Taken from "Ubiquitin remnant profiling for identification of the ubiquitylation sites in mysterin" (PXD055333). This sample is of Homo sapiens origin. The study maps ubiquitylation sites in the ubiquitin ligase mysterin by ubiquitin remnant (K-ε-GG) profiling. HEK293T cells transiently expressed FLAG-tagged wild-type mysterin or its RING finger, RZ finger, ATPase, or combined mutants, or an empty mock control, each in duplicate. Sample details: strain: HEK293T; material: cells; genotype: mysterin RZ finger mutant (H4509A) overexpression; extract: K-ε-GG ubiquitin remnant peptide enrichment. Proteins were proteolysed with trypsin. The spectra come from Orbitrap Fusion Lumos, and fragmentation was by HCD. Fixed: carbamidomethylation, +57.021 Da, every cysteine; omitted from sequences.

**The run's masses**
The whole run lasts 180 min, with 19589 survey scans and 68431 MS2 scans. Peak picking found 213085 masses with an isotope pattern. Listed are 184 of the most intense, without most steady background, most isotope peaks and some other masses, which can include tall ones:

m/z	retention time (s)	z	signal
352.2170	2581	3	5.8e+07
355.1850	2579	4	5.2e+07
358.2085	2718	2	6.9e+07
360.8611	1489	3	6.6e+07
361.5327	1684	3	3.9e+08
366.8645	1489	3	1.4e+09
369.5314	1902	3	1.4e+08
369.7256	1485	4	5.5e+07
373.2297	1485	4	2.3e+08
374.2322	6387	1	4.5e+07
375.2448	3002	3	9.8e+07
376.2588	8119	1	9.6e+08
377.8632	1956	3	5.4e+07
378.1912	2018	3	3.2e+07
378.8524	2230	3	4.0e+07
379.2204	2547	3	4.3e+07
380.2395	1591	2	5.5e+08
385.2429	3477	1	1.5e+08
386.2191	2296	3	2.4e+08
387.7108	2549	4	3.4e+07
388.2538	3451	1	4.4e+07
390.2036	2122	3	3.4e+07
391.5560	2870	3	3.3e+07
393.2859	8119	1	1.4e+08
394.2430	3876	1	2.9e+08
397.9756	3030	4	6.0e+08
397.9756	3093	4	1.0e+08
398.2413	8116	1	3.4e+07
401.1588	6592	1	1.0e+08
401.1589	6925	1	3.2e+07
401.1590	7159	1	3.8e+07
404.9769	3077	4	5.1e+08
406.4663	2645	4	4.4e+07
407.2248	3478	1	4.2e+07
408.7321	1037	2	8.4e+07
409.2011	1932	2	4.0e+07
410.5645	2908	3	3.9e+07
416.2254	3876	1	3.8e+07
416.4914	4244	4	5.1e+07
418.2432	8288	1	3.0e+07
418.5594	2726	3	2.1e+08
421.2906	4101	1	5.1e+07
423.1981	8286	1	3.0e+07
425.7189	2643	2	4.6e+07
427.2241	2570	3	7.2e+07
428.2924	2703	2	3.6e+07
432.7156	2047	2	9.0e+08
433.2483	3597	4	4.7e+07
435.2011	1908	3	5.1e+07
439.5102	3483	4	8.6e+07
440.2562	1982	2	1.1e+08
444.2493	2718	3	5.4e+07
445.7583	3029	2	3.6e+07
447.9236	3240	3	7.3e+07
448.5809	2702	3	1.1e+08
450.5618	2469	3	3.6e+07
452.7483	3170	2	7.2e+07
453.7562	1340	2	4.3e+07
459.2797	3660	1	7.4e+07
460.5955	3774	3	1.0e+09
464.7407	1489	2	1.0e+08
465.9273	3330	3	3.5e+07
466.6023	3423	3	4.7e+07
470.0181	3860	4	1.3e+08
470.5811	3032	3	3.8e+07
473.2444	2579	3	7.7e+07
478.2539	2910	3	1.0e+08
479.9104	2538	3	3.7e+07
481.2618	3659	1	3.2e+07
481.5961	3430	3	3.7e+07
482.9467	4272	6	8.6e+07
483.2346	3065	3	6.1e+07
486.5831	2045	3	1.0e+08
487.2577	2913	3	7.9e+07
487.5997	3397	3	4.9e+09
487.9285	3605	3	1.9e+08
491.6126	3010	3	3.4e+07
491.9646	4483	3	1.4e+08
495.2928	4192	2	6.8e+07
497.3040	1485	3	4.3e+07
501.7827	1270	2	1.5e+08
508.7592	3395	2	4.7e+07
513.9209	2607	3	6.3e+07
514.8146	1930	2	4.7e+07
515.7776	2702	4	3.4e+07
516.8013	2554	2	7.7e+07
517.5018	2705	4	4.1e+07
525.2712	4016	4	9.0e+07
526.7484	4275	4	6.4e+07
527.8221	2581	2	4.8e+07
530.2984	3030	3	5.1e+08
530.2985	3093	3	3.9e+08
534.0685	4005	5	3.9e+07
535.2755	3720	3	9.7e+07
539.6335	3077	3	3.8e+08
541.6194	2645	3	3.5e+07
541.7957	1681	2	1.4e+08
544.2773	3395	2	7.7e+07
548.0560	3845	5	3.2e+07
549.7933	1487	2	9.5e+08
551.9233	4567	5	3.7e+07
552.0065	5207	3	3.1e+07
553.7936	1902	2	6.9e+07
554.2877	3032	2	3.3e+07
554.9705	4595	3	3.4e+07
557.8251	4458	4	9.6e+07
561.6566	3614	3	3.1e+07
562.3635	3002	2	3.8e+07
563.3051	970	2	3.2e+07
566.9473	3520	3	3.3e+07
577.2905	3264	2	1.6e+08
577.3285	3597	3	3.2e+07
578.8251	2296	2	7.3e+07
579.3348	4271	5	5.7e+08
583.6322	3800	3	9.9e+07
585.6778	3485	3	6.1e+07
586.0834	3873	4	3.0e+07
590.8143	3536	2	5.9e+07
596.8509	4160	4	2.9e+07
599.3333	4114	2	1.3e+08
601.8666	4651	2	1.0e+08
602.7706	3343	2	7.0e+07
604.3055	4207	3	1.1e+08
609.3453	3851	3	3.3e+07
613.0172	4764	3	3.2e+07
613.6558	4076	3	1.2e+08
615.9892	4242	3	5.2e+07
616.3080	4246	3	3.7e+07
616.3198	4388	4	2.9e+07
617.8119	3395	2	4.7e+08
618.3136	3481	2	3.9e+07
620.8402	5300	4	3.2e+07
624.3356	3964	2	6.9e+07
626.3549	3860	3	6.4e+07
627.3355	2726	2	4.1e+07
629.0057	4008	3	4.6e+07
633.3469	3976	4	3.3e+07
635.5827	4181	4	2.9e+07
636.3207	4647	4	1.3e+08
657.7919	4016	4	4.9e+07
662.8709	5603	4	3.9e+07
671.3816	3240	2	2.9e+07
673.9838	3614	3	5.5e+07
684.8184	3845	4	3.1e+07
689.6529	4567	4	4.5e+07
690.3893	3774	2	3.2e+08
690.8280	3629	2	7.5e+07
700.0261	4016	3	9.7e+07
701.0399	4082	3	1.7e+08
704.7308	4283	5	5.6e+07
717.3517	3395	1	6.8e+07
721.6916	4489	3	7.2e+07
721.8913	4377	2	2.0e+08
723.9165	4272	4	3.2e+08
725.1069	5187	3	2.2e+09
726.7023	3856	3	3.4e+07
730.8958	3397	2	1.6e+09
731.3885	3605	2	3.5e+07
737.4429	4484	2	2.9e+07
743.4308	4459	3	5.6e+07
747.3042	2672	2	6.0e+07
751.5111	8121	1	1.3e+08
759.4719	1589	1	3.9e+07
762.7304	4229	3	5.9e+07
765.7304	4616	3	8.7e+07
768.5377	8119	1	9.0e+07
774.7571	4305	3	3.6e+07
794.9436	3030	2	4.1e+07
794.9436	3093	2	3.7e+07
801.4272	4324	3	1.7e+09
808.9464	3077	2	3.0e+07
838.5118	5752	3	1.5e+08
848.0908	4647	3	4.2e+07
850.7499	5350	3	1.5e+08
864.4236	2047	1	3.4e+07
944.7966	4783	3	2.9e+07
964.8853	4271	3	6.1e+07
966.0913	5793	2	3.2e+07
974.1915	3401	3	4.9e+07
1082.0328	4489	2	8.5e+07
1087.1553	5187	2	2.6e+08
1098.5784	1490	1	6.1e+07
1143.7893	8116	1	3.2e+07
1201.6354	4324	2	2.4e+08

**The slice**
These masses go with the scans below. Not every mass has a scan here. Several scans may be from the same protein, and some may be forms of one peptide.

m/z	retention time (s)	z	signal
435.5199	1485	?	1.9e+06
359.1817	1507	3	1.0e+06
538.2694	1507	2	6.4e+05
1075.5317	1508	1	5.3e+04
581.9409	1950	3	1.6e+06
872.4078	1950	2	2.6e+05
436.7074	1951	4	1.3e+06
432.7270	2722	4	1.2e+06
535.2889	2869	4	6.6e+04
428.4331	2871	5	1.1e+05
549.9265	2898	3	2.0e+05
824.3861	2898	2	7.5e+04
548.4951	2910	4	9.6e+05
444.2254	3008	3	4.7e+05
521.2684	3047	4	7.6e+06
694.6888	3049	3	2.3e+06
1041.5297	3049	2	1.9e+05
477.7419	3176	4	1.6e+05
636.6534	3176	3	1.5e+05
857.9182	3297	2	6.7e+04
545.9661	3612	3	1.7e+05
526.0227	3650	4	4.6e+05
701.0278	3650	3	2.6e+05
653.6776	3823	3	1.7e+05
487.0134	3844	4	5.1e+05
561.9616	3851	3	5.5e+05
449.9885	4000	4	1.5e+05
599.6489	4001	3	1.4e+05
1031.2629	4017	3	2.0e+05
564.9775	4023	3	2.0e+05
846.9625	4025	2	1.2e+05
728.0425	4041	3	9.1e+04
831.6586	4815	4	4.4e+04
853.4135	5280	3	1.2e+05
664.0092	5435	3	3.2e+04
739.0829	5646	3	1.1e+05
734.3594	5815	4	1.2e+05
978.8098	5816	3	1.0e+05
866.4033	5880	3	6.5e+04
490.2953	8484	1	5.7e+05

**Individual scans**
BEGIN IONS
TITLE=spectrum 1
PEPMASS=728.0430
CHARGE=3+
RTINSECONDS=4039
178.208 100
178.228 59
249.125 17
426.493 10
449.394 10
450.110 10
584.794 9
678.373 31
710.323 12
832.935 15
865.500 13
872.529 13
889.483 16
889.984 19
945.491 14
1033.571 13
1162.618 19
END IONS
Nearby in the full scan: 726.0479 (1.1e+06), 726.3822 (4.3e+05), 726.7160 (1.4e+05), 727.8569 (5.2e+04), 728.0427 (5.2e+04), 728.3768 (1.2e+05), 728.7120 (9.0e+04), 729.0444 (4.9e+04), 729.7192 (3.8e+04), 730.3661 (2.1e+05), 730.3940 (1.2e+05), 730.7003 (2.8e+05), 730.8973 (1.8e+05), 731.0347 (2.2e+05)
Match: FEQLSESAKEELINFK[GG]R
Conf.: strong
Close rivals: none
Protein: Sorting nexin-5 (SNX5, Q9Y5X3)
Fragment assignments: 678.373 is y4; 1033.571 is y7; 1162.618 is y8; 832.935 is y13++; 889.483 is y14++; 249.125 is a2; 889.984 is y14++ isotope

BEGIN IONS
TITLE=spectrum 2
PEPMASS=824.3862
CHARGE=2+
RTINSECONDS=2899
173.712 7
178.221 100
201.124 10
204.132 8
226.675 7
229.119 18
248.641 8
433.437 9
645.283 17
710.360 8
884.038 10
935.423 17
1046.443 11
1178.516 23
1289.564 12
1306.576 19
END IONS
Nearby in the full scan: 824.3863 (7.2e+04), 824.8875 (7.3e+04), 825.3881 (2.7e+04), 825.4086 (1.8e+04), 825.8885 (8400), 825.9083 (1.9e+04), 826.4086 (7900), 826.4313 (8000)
Match: DLIQDQNMDEK[GG]GK
Conf.: strong
Close rivals: none
Protein: Pinin (PNN, Q9H307)
Fragment assignments: 204.132 is y2; 935.423 is y7; 1178.516 is y9; 1306.576 is y10; 229.119 is b2; 1046.443 is y8-NH3; 1289.564 is y10-NH3; 645.283 is y10-NH3++; 201.124 is a2

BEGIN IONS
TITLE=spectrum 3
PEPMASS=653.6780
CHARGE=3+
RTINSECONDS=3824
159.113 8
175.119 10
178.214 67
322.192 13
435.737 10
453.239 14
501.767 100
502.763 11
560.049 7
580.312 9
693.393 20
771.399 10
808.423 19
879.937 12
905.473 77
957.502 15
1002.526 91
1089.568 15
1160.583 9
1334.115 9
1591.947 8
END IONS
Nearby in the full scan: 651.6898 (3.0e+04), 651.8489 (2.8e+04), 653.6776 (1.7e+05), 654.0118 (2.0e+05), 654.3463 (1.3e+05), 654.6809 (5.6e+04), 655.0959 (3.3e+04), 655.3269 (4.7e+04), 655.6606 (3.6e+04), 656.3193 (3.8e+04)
Match: VSK[GG]ELQASPPDLYIER
Conf.: very strong
Close rivals: none
Protein: CDK2-associated and cullin domain-containing protein 1 (CACUL1, Q86Y37)
Fragment assignments: 175.119 is y1; 580.312 is y4; 693.393 is y5; 808.423 is y6; 905.473 is y7; 453.239 is y7++; 1002.526 is y8; 501.767 is y8++; 1089.568 is y9; 1160.583 is y10; 435.737 is b7++; 957.502 is b8; 159.113 is a2

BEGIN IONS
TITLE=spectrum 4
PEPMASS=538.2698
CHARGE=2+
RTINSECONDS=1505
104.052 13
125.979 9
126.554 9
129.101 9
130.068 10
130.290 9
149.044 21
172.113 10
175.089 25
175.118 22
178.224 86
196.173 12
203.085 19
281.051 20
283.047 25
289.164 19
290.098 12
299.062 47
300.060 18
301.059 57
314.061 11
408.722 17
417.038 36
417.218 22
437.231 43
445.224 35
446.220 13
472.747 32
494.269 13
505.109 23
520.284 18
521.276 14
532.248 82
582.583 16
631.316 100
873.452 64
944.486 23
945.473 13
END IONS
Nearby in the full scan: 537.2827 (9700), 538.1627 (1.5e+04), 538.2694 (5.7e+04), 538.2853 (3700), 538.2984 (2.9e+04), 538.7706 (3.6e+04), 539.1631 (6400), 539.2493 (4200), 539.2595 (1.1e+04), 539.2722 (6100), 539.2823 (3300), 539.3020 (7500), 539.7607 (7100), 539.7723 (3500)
Match: MAK[GG]VDQNR
Conf.: very strong
Close rivals: none
Protein: Nuclear pore complex protein Nup155 (NUP155, O75694)
Fragment assignments: 175.118 is y1; 289.164 is y2; 417.218 is y3; 532.248 is y4; 631.316 is y5; 873.452 is y6; 437.231 is y6++; 944.486 is y7; 472.747 is y7++; 203.085 is b2; 445.224 is b3; 175.089 is a2; 104.052 is Imm-M

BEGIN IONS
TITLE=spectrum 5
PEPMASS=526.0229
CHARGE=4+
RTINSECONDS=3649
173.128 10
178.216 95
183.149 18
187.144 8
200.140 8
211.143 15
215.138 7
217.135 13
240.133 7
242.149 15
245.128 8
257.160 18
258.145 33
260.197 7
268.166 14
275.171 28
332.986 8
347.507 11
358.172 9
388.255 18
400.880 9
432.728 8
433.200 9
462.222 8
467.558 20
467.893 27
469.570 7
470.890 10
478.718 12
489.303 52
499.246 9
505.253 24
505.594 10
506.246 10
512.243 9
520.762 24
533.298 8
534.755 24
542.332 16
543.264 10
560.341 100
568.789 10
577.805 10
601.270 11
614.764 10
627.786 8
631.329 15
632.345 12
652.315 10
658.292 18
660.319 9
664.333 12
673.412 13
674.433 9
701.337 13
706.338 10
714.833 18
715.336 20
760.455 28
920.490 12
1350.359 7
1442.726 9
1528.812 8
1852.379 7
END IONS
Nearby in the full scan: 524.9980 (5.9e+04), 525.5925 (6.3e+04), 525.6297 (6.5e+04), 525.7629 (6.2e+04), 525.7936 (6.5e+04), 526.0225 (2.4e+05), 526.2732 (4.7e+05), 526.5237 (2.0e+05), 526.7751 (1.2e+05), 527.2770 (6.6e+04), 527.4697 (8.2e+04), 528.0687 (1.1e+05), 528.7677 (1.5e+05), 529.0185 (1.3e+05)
Match: LPFCGHK[GG]NICSLATIQK
Conf.: very strong
Close rivals: none
Protein: WD repeat domain phosphoinositide-interacting protein 2 (WIPI2, Q9Y4P8)
Fragment assignments: 275.171 is y2; 388.255 is y3; 489.303 is y4; 560.341 is y5; 673.412 is y6; 760.455 is y7; 920.490 is y8; 211.143 is b2; 534.755 is b8++; 714.833 is b11++; 652.315 is b16+++; 257.160 is y2-H2O; 258.145 is y2-NH3; 542.332 is y5-H2O; 183.149 is a2; 715.336 is b11++ isotope

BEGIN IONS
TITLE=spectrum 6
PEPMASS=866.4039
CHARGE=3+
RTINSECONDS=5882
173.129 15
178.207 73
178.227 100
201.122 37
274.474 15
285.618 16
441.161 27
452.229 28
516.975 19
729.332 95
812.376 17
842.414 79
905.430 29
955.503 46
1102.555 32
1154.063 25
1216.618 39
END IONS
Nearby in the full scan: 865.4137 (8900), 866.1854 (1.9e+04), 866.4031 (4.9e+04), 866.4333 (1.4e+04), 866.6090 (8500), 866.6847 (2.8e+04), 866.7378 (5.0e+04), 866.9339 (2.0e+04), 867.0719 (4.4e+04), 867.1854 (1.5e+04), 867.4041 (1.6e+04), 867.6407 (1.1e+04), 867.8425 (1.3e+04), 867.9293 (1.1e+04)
Match: EVDDFFEQEK[GG]NFLINYYNR
Conf.: strong
Close rivals: none
Protein: Sorting nexin-5 (SNX5, Q9Y5X3)
Fragment assignments: 452.229 is y3; 729.332 is y5; 842.414 is y6; 955.503 is y7; 1102.555 is y8; 1216.618 is y9; 441.161 is b4-H2O; 201.122 is a2

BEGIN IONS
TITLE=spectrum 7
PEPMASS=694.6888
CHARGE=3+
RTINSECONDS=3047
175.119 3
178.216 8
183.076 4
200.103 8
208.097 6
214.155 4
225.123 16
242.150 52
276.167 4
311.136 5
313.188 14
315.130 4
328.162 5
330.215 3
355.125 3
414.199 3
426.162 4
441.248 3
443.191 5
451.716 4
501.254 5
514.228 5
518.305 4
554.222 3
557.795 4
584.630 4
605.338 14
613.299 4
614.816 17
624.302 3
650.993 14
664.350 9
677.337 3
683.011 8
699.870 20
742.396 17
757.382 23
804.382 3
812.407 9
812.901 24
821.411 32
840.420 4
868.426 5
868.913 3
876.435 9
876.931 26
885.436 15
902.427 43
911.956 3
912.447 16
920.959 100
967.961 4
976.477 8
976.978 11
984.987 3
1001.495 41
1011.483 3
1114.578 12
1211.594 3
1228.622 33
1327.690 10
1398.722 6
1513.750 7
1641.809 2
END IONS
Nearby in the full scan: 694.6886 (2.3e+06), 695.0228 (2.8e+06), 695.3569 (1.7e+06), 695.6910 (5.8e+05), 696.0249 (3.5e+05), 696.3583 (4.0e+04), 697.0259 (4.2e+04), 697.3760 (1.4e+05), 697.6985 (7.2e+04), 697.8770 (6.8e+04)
Match: LQAQQDAVNIVCHSK[GG]TR
Conf.: very strong
Close rivals: none
Protein: 26S proteasome non-ATPase regulatory subunit 4 (PSMD4, P55036)
Fragment assignments: 175.119 is y1; 276.167 is y2; 518.305 is y3; 605.338 is y4; 742.396 is y5; 902.427 is y6; 451.716 is y6++; 1001.495 is y7; 501.254 is y7++; 1114.578 is y8; 557.795 is y8++; 1228.622 is y9; 614.816 is y9++; 1327.690 is y10; 664.350 is y10++; 1398.722 is y11; 699.870 is y11++; 1513.750 is y12; 757.382 is y12++; 1641.809 is y13; 821.411 is y13++; 885.436 is y14++; 920.959 is y15++; 984.987 is y16++; 242.150 is b2; 313.188 is b3; 441.248 is b4; 1211.594 is y9-NH3; 812.407 is y13-H2O++; 812.901 is y13-NH3++; 876.435 is y14-H2O++; 876.931 is y14-NH3++; 911.956 is y15-H2O++; 912.447 is y15-NH3++; 976.477 is y16-NH3++; 225.123 is b2-NH3; 214.155 is a2; 200.103 is QA internal; 315.130 is QDA internal; 328.162 is QAQ internal; 414.199 is QDAV internal; 443.191 is AQQD internal; 976.978 is y16-NH3++ isotope

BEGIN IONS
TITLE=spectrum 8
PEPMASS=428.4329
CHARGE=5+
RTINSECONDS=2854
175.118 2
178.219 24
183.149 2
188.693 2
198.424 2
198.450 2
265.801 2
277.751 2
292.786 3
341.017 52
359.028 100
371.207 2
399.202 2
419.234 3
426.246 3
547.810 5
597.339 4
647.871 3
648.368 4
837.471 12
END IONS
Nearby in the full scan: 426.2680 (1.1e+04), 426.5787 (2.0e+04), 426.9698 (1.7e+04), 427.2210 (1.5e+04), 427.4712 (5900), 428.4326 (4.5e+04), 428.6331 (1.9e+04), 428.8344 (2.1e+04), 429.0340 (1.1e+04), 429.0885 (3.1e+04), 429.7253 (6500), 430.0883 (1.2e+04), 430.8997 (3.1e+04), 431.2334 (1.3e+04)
Match: LPPGFSASSTVEKPSK[GG]VHR
Conf.: strong
Close rivals: none
Protein: Nuclear pore complex protein Nup155 (NUP155, O75694)
Fragment assignments: 175.118 is y1; 837.471 is y6; 419.234 is y6++; 547.810 is y8++; 597.339 is y9++; 647.871 is y10++; 183.149 is a2; 648.368 is y10++ isotope

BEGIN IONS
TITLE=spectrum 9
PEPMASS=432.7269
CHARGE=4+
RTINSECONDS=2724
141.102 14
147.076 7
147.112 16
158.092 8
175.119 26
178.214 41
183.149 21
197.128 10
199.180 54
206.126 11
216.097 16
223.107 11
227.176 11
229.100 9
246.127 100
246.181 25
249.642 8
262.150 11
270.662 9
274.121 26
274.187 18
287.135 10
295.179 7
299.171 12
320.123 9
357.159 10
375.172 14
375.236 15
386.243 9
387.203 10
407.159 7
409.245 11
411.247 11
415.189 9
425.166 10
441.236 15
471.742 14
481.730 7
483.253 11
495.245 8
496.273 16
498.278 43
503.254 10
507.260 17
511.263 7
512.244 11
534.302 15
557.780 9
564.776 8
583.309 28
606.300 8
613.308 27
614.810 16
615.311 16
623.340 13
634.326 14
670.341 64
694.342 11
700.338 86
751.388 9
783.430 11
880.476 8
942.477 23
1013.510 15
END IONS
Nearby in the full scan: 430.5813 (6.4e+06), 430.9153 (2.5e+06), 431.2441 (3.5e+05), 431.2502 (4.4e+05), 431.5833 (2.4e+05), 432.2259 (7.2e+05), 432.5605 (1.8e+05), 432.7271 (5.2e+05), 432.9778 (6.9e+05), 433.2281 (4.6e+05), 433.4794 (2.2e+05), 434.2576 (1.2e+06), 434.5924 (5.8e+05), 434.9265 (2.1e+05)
Match: IICITNAK[GG]SDSHVR
Conf.: very strong
Close rivals: none
Protein: Integrator complex subunit 13 (INTS13, Q9NVM9)
Fragment assignments: 175.119 is y1; 274.187 is y2; 411.247 is y3; 206.126 is y3++; 498.278 is y4; 249.642 is y4++; 613.308 is y5; 700.338 is y6; 942.477 is y7; 471.742 is y7++; 1013.510 is y8; 507.260 is y8++; 614.810 is y10++; 227.176 is b2; 387.203 is b3; 158.092 is y1-NH3; 199.180 is a2; 287.135 is TNA internal; 357.159 is CIT-H2O internal; 375.172 is CIT internal; 615.311 is y10++ isotope

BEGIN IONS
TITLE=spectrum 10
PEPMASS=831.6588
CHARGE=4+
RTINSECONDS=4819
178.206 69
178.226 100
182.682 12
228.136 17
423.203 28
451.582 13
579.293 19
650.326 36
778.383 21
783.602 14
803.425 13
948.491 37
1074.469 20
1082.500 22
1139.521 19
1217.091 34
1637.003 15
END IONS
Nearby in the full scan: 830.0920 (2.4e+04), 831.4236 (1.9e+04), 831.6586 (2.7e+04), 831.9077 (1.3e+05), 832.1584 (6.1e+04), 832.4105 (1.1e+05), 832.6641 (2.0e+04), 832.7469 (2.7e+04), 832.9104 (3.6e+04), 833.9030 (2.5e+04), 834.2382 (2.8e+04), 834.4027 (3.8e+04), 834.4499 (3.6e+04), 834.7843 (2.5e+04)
Match: DPQGLGLHFYK[GG]HGEPEEDIVGLQAFQER
Conf.: weak
Close rivals: none
Protein: Nuclear pore complex protein Nup155 (NUP155, O75694), if the peptide is right
Fragment assignments: 579.293 is y4; 650.326 is y5; 778.383 is y6; 948.491 is y8; 1082.500 is b18++; 1217.091 is b21++; 228.136 is GLG internal

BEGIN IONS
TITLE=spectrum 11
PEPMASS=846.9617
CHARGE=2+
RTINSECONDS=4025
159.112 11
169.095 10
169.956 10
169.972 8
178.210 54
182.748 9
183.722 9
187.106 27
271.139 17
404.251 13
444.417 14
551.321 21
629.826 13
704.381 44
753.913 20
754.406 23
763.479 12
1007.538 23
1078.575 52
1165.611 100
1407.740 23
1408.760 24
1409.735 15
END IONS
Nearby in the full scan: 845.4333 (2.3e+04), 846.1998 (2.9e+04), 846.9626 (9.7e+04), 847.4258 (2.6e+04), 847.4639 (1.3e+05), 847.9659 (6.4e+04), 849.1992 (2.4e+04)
Match: SVVK[GG]SADEVLFTGVK
Conf.: very strong
Close rivals: none
Protein: Sorting nexin-5 (SNX5, Q9Y5X3)
Fragment assignments: 404.251 is y4; 551.321 is y5; 763.479 is y7; 1007.538 is y9; 1078.575 is y10; 1165.611 is y11; 1407.740 is y12; 704.381 is y12++; 753.913 is y13++; 187.106 is b2; 169.095 is b2-H2O; 159.112 is a2

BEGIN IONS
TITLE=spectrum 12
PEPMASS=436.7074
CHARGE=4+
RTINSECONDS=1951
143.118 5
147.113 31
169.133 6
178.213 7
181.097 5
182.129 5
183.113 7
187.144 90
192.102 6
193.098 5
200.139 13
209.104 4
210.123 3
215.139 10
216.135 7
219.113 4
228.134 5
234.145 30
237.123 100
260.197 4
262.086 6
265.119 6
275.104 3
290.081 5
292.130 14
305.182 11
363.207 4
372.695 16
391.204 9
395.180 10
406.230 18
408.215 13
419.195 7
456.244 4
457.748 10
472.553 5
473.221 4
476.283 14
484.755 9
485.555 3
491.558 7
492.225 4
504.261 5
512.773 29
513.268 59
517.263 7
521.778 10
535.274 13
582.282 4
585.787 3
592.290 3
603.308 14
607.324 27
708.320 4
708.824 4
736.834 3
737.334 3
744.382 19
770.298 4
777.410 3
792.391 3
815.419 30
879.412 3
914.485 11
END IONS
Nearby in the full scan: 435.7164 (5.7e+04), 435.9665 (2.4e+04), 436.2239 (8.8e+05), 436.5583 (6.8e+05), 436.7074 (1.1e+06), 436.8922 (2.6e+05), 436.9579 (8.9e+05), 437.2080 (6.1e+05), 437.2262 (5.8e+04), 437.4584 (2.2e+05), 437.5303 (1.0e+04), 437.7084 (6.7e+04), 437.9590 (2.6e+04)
Match: LTCERCSRNFCIK
Conf.: strong
Close rivals: none
Protein: AN1-type zinc finger protein 2B (ZFAND2B, Q8WV99)
Fragment assignments: 147.113 is y1; 260.197 is y2; 215.139 is b2; 187.144 is a2

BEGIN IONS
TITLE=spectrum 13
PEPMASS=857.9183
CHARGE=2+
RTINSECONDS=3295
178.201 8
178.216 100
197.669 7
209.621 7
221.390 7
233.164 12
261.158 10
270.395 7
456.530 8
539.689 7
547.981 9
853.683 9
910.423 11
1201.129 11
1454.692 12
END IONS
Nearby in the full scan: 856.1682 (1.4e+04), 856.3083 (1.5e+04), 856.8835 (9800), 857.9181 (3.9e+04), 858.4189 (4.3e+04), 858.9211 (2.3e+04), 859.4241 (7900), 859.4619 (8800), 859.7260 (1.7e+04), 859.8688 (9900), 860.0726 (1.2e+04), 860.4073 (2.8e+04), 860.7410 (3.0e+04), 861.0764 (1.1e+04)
Match: LFTSDLQDK[GG]NEYK
Conf.: weak
Close rivals: none
Protein: Nucleoporin Nup37 (NUP37, Q8NFH4), if the peptide is right
Fragment assignments: 910.423 is y6; 1454.692 is y11; 261.158 is b2; 233.164 is a2

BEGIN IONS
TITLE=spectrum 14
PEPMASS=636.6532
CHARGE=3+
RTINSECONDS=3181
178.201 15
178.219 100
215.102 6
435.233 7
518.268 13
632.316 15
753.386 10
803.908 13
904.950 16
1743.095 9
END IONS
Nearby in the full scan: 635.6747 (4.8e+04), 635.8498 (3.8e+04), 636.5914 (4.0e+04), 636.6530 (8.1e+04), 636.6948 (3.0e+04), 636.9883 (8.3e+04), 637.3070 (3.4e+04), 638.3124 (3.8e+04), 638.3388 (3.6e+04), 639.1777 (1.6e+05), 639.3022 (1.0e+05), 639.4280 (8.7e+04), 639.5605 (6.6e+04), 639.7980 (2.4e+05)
Match: VSDTK[GG]IDSIEDRYPR
Conf.: strong
Close rivals: none
Protein: FAS-associated death domain protein (FADD, Q13158)
Fragment assignments: 435.233 is y3; 632.316 is y10++; 753.386 is y11++; 803.908 is y12++

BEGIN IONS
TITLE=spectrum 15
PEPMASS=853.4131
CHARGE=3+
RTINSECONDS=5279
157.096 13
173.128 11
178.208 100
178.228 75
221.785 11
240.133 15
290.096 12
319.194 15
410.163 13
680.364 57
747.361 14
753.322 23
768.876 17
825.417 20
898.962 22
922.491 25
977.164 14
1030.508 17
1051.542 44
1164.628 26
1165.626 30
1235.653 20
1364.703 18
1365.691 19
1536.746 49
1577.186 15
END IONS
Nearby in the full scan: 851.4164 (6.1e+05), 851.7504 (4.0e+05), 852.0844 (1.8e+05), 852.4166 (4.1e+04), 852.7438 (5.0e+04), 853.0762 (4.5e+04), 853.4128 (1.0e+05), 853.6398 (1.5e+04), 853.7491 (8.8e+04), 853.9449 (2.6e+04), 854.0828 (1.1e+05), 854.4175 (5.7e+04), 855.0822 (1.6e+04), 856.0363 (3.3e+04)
Match: GVDDLDFFIGDEAIEK[GG]PTYATK
Conf.: very strong
Close rivals: none
Protein: Actin-related protein 3 (ACTR3, P61158)
Fragment assignments: 319.194 is y3; 680.364 is y6; 922.491 is y7; 1051.542 is y8; 1164.628 is y9; 1235.653 is y10; 1364.703 is y11; 1536.746 is y13; 768.876 is y13++; 825.417 is y14++; 898.962 is y15++; 157.096 is b2; 1165.626 is y9 isotope

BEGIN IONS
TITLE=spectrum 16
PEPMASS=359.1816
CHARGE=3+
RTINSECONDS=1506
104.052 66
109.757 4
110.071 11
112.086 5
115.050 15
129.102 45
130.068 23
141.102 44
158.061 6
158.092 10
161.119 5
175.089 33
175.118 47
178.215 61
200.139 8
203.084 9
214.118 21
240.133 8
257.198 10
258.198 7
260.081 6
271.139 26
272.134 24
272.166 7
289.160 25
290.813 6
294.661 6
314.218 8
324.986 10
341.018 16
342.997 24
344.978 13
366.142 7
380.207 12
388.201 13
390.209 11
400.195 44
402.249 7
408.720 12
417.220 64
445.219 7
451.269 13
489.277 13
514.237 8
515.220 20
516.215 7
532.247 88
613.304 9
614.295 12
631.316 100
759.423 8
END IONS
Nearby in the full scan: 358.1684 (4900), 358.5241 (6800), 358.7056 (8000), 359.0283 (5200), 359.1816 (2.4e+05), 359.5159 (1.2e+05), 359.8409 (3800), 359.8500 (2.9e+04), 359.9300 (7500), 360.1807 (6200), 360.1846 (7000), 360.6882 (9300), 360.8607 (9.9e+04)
The same neutral mass as scan 4, at another charge and at about the same time. Recurring here: that scan's b2, b3, y1, y2, y3, y4 and y5.
Match: MAK[GG]VDQNR
Conf.: very strong
Close rivals: none
Protein: Nuclear pore complex protein Nup155 (NUP155, O75694)
Fragment assignments: 175.118 is y1; 289.160 is y2; 417.220 is y3; 532.247 is y4; 631.316 is y5; 203.084 is b2; 445.219 is b3; 158.092 is y1-NH3; 272.134 is y2-NH3; 400.195 is y3-NH3; 514.237 is y4-H2O; 515.220 is y4-NH3; 613.304 is y5-H2O; 614.295 is y5-NH3; 175.089 is a2; 104.052 is Imm-M; 112.086 is Imm-R-NH3

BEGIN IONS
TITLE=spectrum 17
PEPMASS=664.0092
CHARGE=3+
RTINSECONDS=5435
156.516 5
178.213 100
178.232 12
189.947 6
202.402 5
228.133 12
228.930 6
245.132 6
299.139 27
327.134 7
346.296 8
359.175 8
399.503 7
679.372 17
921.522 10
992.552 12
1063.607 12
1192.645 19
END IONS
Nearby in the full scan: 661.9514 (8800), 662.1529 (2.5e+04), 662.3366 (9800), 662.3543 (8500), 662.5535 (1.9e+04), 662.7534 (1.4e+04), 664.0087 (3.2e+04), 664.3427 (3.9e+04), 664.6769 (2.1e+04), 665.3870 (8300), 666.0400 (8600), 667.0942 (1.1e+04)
Match: YYMLNIEAAK[GG]DLLYR
Conf.: strong
Close rivals: none
Protein: Sorting nexin-5 (SNX5, Q9Y5X3)
Fragment assignments: 679.372 is y5; 921.522 is y6; 992.552 is y7; 1063.607 is y8; 1192.645 is y9; 327.134 is b2; 299.139 is a2; 359.175 is MLN internal

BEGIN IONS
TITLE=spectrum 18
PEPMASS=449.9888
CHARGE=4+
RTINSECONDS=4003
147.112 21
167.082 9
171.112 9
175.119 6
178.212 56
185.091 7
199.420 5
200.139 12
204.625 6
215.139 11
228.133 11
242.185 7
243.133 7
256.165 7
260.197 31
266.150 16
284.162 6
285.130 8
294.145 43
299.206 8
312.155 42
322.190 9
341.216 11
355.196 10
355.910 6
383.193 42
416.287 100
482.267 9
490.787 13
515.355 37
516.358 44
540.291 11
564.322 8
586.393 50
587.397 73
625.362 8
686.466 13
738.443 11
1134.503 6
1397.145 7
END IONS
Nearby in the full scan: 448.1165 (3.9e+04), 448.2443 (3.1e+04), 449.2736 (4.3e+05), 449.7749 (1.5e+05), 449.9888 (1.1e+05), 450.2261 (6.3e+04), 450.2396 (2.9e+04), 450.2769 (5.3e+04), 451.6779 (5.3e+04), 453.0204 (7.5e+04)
Match: NLIEMSELEIK[GG]HAR
Conf.: strong
Close rivals: none
Protein: Sorting nexin-5 (SNX5, Q9Y5X3)
Fragment assignments: 175.119 is y1; 625.362 is y4; 738.443 is y5; 490.787 is y7++; 228.133 is b2; 341.216 is b3; 482.267 is y7-NH3++; 200.139 is a2

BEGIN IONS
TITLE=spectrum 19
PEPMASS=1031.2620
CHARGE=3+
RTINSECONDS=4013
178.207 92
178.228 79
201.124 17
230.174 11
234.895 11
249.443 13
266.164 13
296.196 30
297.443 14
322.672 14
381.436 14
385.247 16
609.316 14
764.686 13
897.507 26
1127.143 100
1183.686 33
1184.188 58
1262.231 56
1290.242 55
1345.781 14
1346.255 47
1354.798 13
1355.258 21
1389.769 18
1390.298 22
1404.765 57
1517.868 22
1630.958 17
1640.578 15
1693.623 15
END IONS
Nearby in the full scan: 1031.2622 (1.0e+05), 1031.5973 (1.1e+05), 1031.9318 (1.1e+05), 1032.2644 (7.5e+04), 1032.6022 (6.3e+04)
Match: VTIAQGGVLPNIQAVLLPKKTESHHK[GG]AK
Conf.: very weak
Close rivals: VTIAQGGVLPNIQAVLLPKK[GG]TESHHKAK, very weak; VTIAQGGVLPNIQAVLLPK[GG]KTESHHKAK, very weak
Protein: Histone H2A type 1-D (H2AC7, P20671) (or a close relative)
Fragment assignments for the leading candidate: 1404.765 is y11; 1517.868 is y12; 1630.958 is y13; 1127.143 is y19++; 1183.686 is y20++; 1290.242 is y23++; 1389.769 is y25++; 201.124 is b2; 385.247 is b4; 1345.781 is y24-NH3++; 296.196 is b3-H2O; 1184.188 is y20++ isotope

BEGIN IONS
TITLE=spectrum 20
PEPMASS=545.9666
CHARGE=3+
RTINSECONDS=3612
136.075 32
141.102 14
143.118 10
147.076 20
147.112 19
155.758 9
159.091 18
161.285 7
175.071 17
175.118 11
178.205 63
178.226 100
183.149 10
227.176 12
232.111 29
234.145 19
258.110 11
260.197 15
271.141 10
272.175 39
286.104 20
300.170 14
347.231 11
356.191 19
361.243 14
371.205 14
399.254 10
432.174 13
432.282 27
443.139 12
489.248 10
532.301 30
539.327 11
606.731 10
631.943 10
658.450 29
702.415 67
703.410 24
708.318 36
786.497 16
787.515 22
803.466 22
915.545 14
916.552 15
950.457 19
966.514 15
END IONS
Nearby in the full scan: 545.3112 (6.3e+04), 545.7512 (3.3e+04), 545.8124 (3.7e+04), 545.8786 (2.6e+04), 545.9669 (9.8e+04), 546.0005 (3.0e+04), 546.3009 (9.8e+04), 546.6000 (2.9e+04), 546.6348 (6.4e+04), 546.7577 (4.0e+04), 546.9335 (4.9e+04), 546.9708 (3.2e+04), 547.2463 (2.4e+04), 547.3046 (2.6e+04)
Match: WIK[GG]QYTGINAISK
Conf.: very strong
Close rivals: none
Protein: Actin-related protein 3 (ACTR3, P61158)
Fragment assignments: 147.112 is y1; 234.145 is y2; 347.231 is y3; 532.301 is y5; 702.415 is y7; 803.466 is y8; 966.514 is y9; 300.170 is b2; 272.175 is a2; 356.191 is GINA internal; 136.075 is Imm-Y; 159.091 is Imm-W

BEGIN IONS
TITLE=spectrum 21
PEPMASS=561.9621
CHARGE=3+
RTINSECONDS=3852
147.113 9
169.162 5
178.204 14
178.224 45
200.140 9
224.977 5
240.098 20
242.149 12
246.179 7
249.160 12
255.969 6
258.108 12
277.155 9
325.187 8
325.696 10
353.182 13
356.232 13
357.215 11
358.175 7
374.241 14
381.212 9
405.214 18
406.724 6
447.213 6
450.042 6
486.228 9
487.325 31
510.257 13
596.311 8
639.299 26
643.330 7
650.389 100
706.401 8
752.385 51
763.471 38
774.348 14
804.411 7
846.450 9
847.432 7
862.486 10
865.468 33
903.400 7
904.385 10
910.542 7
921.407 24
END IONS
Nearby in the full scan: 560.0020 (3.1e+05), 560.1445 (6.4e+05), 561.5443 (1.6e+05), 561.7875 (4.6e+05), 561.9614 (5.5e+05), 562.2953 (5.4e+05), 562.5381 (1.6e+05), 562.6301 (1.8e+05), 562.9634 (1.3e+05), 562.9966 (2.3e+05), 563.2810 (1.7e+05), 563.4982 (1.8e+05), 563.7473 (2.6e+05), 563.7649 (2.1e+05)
Match: GADK[GG]SSNFLYLQVK
Conf.: very strong
Close rivals: none
Protein: Isoform 3 of Protein HTATIP2 (HTATIP2, Q9BUP3-3) (or a close relative)
Fragment assignments: 147.113 is y1; 246.179 is y2; 374.241 is y3; 487.325 is y4; 650.389 is y5; 325.696 is y5++; 763.471 is y6; 910.542 is y7; 486.228 is b4; 774.348 is b7; 921.407 is b8; 356.232 is y3-H2O; 357.215 is y3-NH3; 903.400 is b8-H2O; 904.385 is b8-NH3; 242.149 is LQ internal; 249.160 is LY-CO internal; 277.155 is LY internal; 358.175 is DK[GG] internal; 405.214 is YLQ internal

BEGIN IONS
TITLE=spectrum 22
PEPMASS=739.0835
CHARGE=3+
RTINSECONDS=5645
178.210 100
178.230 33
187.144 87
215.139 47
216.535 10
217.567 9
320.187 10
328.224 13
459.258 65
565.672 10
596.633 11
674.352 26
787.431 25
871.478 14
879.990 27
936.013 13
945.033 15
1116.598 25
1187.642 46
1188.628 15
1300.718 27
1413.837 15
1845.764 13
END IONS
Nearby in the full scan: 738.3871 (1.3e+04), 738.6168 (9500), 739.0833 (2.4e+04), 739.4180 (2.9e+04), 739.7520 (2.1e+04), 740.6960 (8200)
Match: TLIEPFTLLASK[GG]LSQPQSK
Conf.: very strong
Close rivals: none
Protein: NF-kappa-B inhibitor-interacting Ras-like protein 1 (NKIRAS1, Q9NYS0)
Fragment assignments: 459.258 is y4; 674.352 is y6; 787.431 is y7; 1116.598 is y9; 1187.642 is y10; 1300.718 is y11; 879.990 is y15++; 215.139 is b2; 328.224 is b3; 871.478 is y15-NH3++; 936.013 is y16-NH3++; 187.144 is a2

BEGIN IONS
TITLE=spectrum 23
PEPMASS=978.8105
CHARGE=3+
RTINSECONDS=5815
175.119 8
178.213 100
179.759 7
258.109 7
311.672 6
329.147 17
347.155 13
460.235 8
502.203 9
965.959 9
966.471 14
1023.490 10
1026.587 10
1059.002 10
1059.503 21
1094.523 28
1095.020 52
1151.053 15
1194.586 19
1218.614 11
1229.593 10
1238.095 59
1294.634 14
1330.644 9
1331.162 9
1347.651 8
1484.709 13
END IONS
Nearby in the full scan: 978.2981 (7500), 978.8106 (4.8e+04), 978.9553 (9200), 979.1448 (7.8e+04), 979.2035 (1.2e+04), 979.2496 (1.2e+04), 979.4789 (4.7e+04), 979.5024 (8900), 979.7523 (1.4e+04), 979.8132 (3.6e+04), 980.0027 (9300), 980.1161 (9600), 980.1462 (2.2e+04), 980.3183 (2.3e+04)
Match: SSTAISSIAADGEFLHELEEK[GG]MEVAR
Conf.: strong
Close rivals: none
Protein: Nuclear pore complex protein Nup155 (NUP155, O75694)
Fragment assignments: 175.119 is y1; 1218.614 is y9; 1347.651 is y10; 1484.709 is y11; 965.959 is y15++; 1023.490 is y16++; 1059.002 is y17++; 1094.523 is y18++; 1151.053 is y19++; 1194.586 is y20++; 1238.095 is y21++; 1294.634 is y22++; 347.155 is b4; 460.235 is b5; 1330.644 is y10-NH3; 1229.593 is y21-NH3++; 258.109 is b3-H2O; 329.147 is b4-H2O; 1059.503 is y17++ isotope; 1095.020 is y18++ isotope

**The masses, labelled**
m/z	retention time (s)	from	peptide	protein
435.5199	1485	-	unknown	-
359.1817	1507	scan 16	MAK[GG]VDQNR	NUP155
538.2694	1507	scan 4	MAK[GG]VDQNR	NUP155
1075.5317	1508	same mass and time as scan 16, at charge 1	MAK[GG]VDQNR	NUP155
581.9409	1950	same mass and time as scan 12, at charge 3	LTCERCSRNFCIK	ZFAND2B
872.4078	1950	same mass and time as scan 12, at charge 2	LTCERCSRNFCIK	ZFAND2B
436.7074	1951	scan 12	LTCERCSRNFCIK	ZFAND2B
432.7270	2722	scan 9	IICITNAK[GG]SDSHVR	INTS13
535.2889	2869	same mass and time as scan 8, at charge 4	LPPGFSASSTVEKPSK[GG]VHR	NUP155
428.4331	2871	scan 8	LPPGFSASSTVEKPSK[GG]VHR	NUP155
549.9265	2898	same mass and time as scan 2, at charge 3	DLIQDQNMDEK[GG]GK	PNN
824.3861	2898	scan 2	DLIQDQNMDEK[GG]GK	PNN
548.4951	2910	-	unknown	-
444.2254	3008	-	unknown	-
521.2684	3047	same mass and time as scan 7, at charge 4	LQAQQDAVNIVCHSK[GG]TR	PSMD4
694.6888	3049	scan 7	LQAQQDAVNIVCHSK[GG]TR	PSMD4
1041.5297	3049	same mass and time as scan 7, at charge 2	LQAQQDAVNIVCHSK[GG]TR	PSMD4
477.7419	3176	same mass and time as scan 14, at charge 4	VSDTK[GG]IDSIEDRYPR	FADD
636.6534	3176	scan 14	VSDTK[GG]IDSIEDRYPR	FADD
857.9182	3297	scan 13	LFTSDLQDK[GG]NEYK (uncertain)	NUP37, if the peptide is right
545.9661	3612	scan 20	WIK[GG]QYTGINAISK	ACTR3
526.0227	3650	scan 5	LPFCGHK[GG]NICSLATIQK	WIPI2
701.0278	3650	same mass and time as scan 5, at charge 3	LPFCGHK[GG]NICSLATIQK	WIPI2
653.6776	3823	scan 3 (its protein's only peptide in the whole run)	VSK[GG]ELQASPPDLYIER	CACUL1 (rests on one peptide)
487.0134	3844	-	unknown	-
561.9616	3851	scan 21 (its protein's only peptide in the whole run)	GADK[GG]SSNFLYLQVK	HTATIP2 (or a close relative) (rests on one peptide)
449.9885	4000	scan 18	NLIEMSELEIK[GG]HAR	SNX5
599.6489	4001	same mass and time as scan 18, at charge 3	NLIEMSELEIK[GG]HAR	SNX5
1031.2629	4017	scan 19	VTIAQGGVLPNIQAVLLPKKTESHHK[GG]AK (site uncertain)	H2AC7 (or a close relative)
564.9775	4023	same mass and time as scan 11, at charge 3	SVVK[GG]SADEVLFTGVK	SNX5
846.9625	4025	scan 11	SVVK[GG]SADEVLFTGVK	SNX5
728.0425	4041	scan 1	FEQLSESAKEELINFK[GG]R	SNX5
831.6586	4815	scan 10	DPQGLGLHFYK[GG]HGEPEEDIVGLQAFQER (uncertain)	NUP155, if the peptide is right
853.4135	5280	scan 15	GVDDLDFFIGDEAIEK[GG]PTYATK	ACTR3
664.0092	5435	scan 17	YYMLNIEAAK[GG]DLLYR	SNX5
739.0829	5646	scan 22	TLIEPFTLLASK[GG]LSQPQSK	NKIRAS1
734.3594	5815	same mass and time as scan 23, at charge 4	SSTAISSIAADGEFLHELEEK[GG]MEVAR	NUP155
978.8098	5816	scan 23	SSTAISSIAADGEFLHELEEK[GG]MEVAR	NUP155
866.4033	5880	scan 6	EVDDFFEQEK[GG]NFLINYYNR	SNX5
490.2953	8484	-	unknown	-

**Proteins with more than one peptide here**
- Scans 1, 6, 11, 17 and 18: 5 peptides of Sorting nexin-5 (SNX5, Q9Y5X3). These scans cover residues 189-222, 297-311, 350-366 and 375-388 of its 404 residues.
- Scans 4, 8, 16 and 23: 3 peptides of Nuclear pore complex protein Nup155 (NUP155, O75694). These scans cover residues 392-410, 1067-1074 and 1127-1152 of its 1391 residues. Scan 10 may belong here too.
- Scans 15 and 20: 2 peptides of Actin-related protein 3 (ACTR3, P61158). These scans cover residues 54-75 and 252-264 of its 418 residues.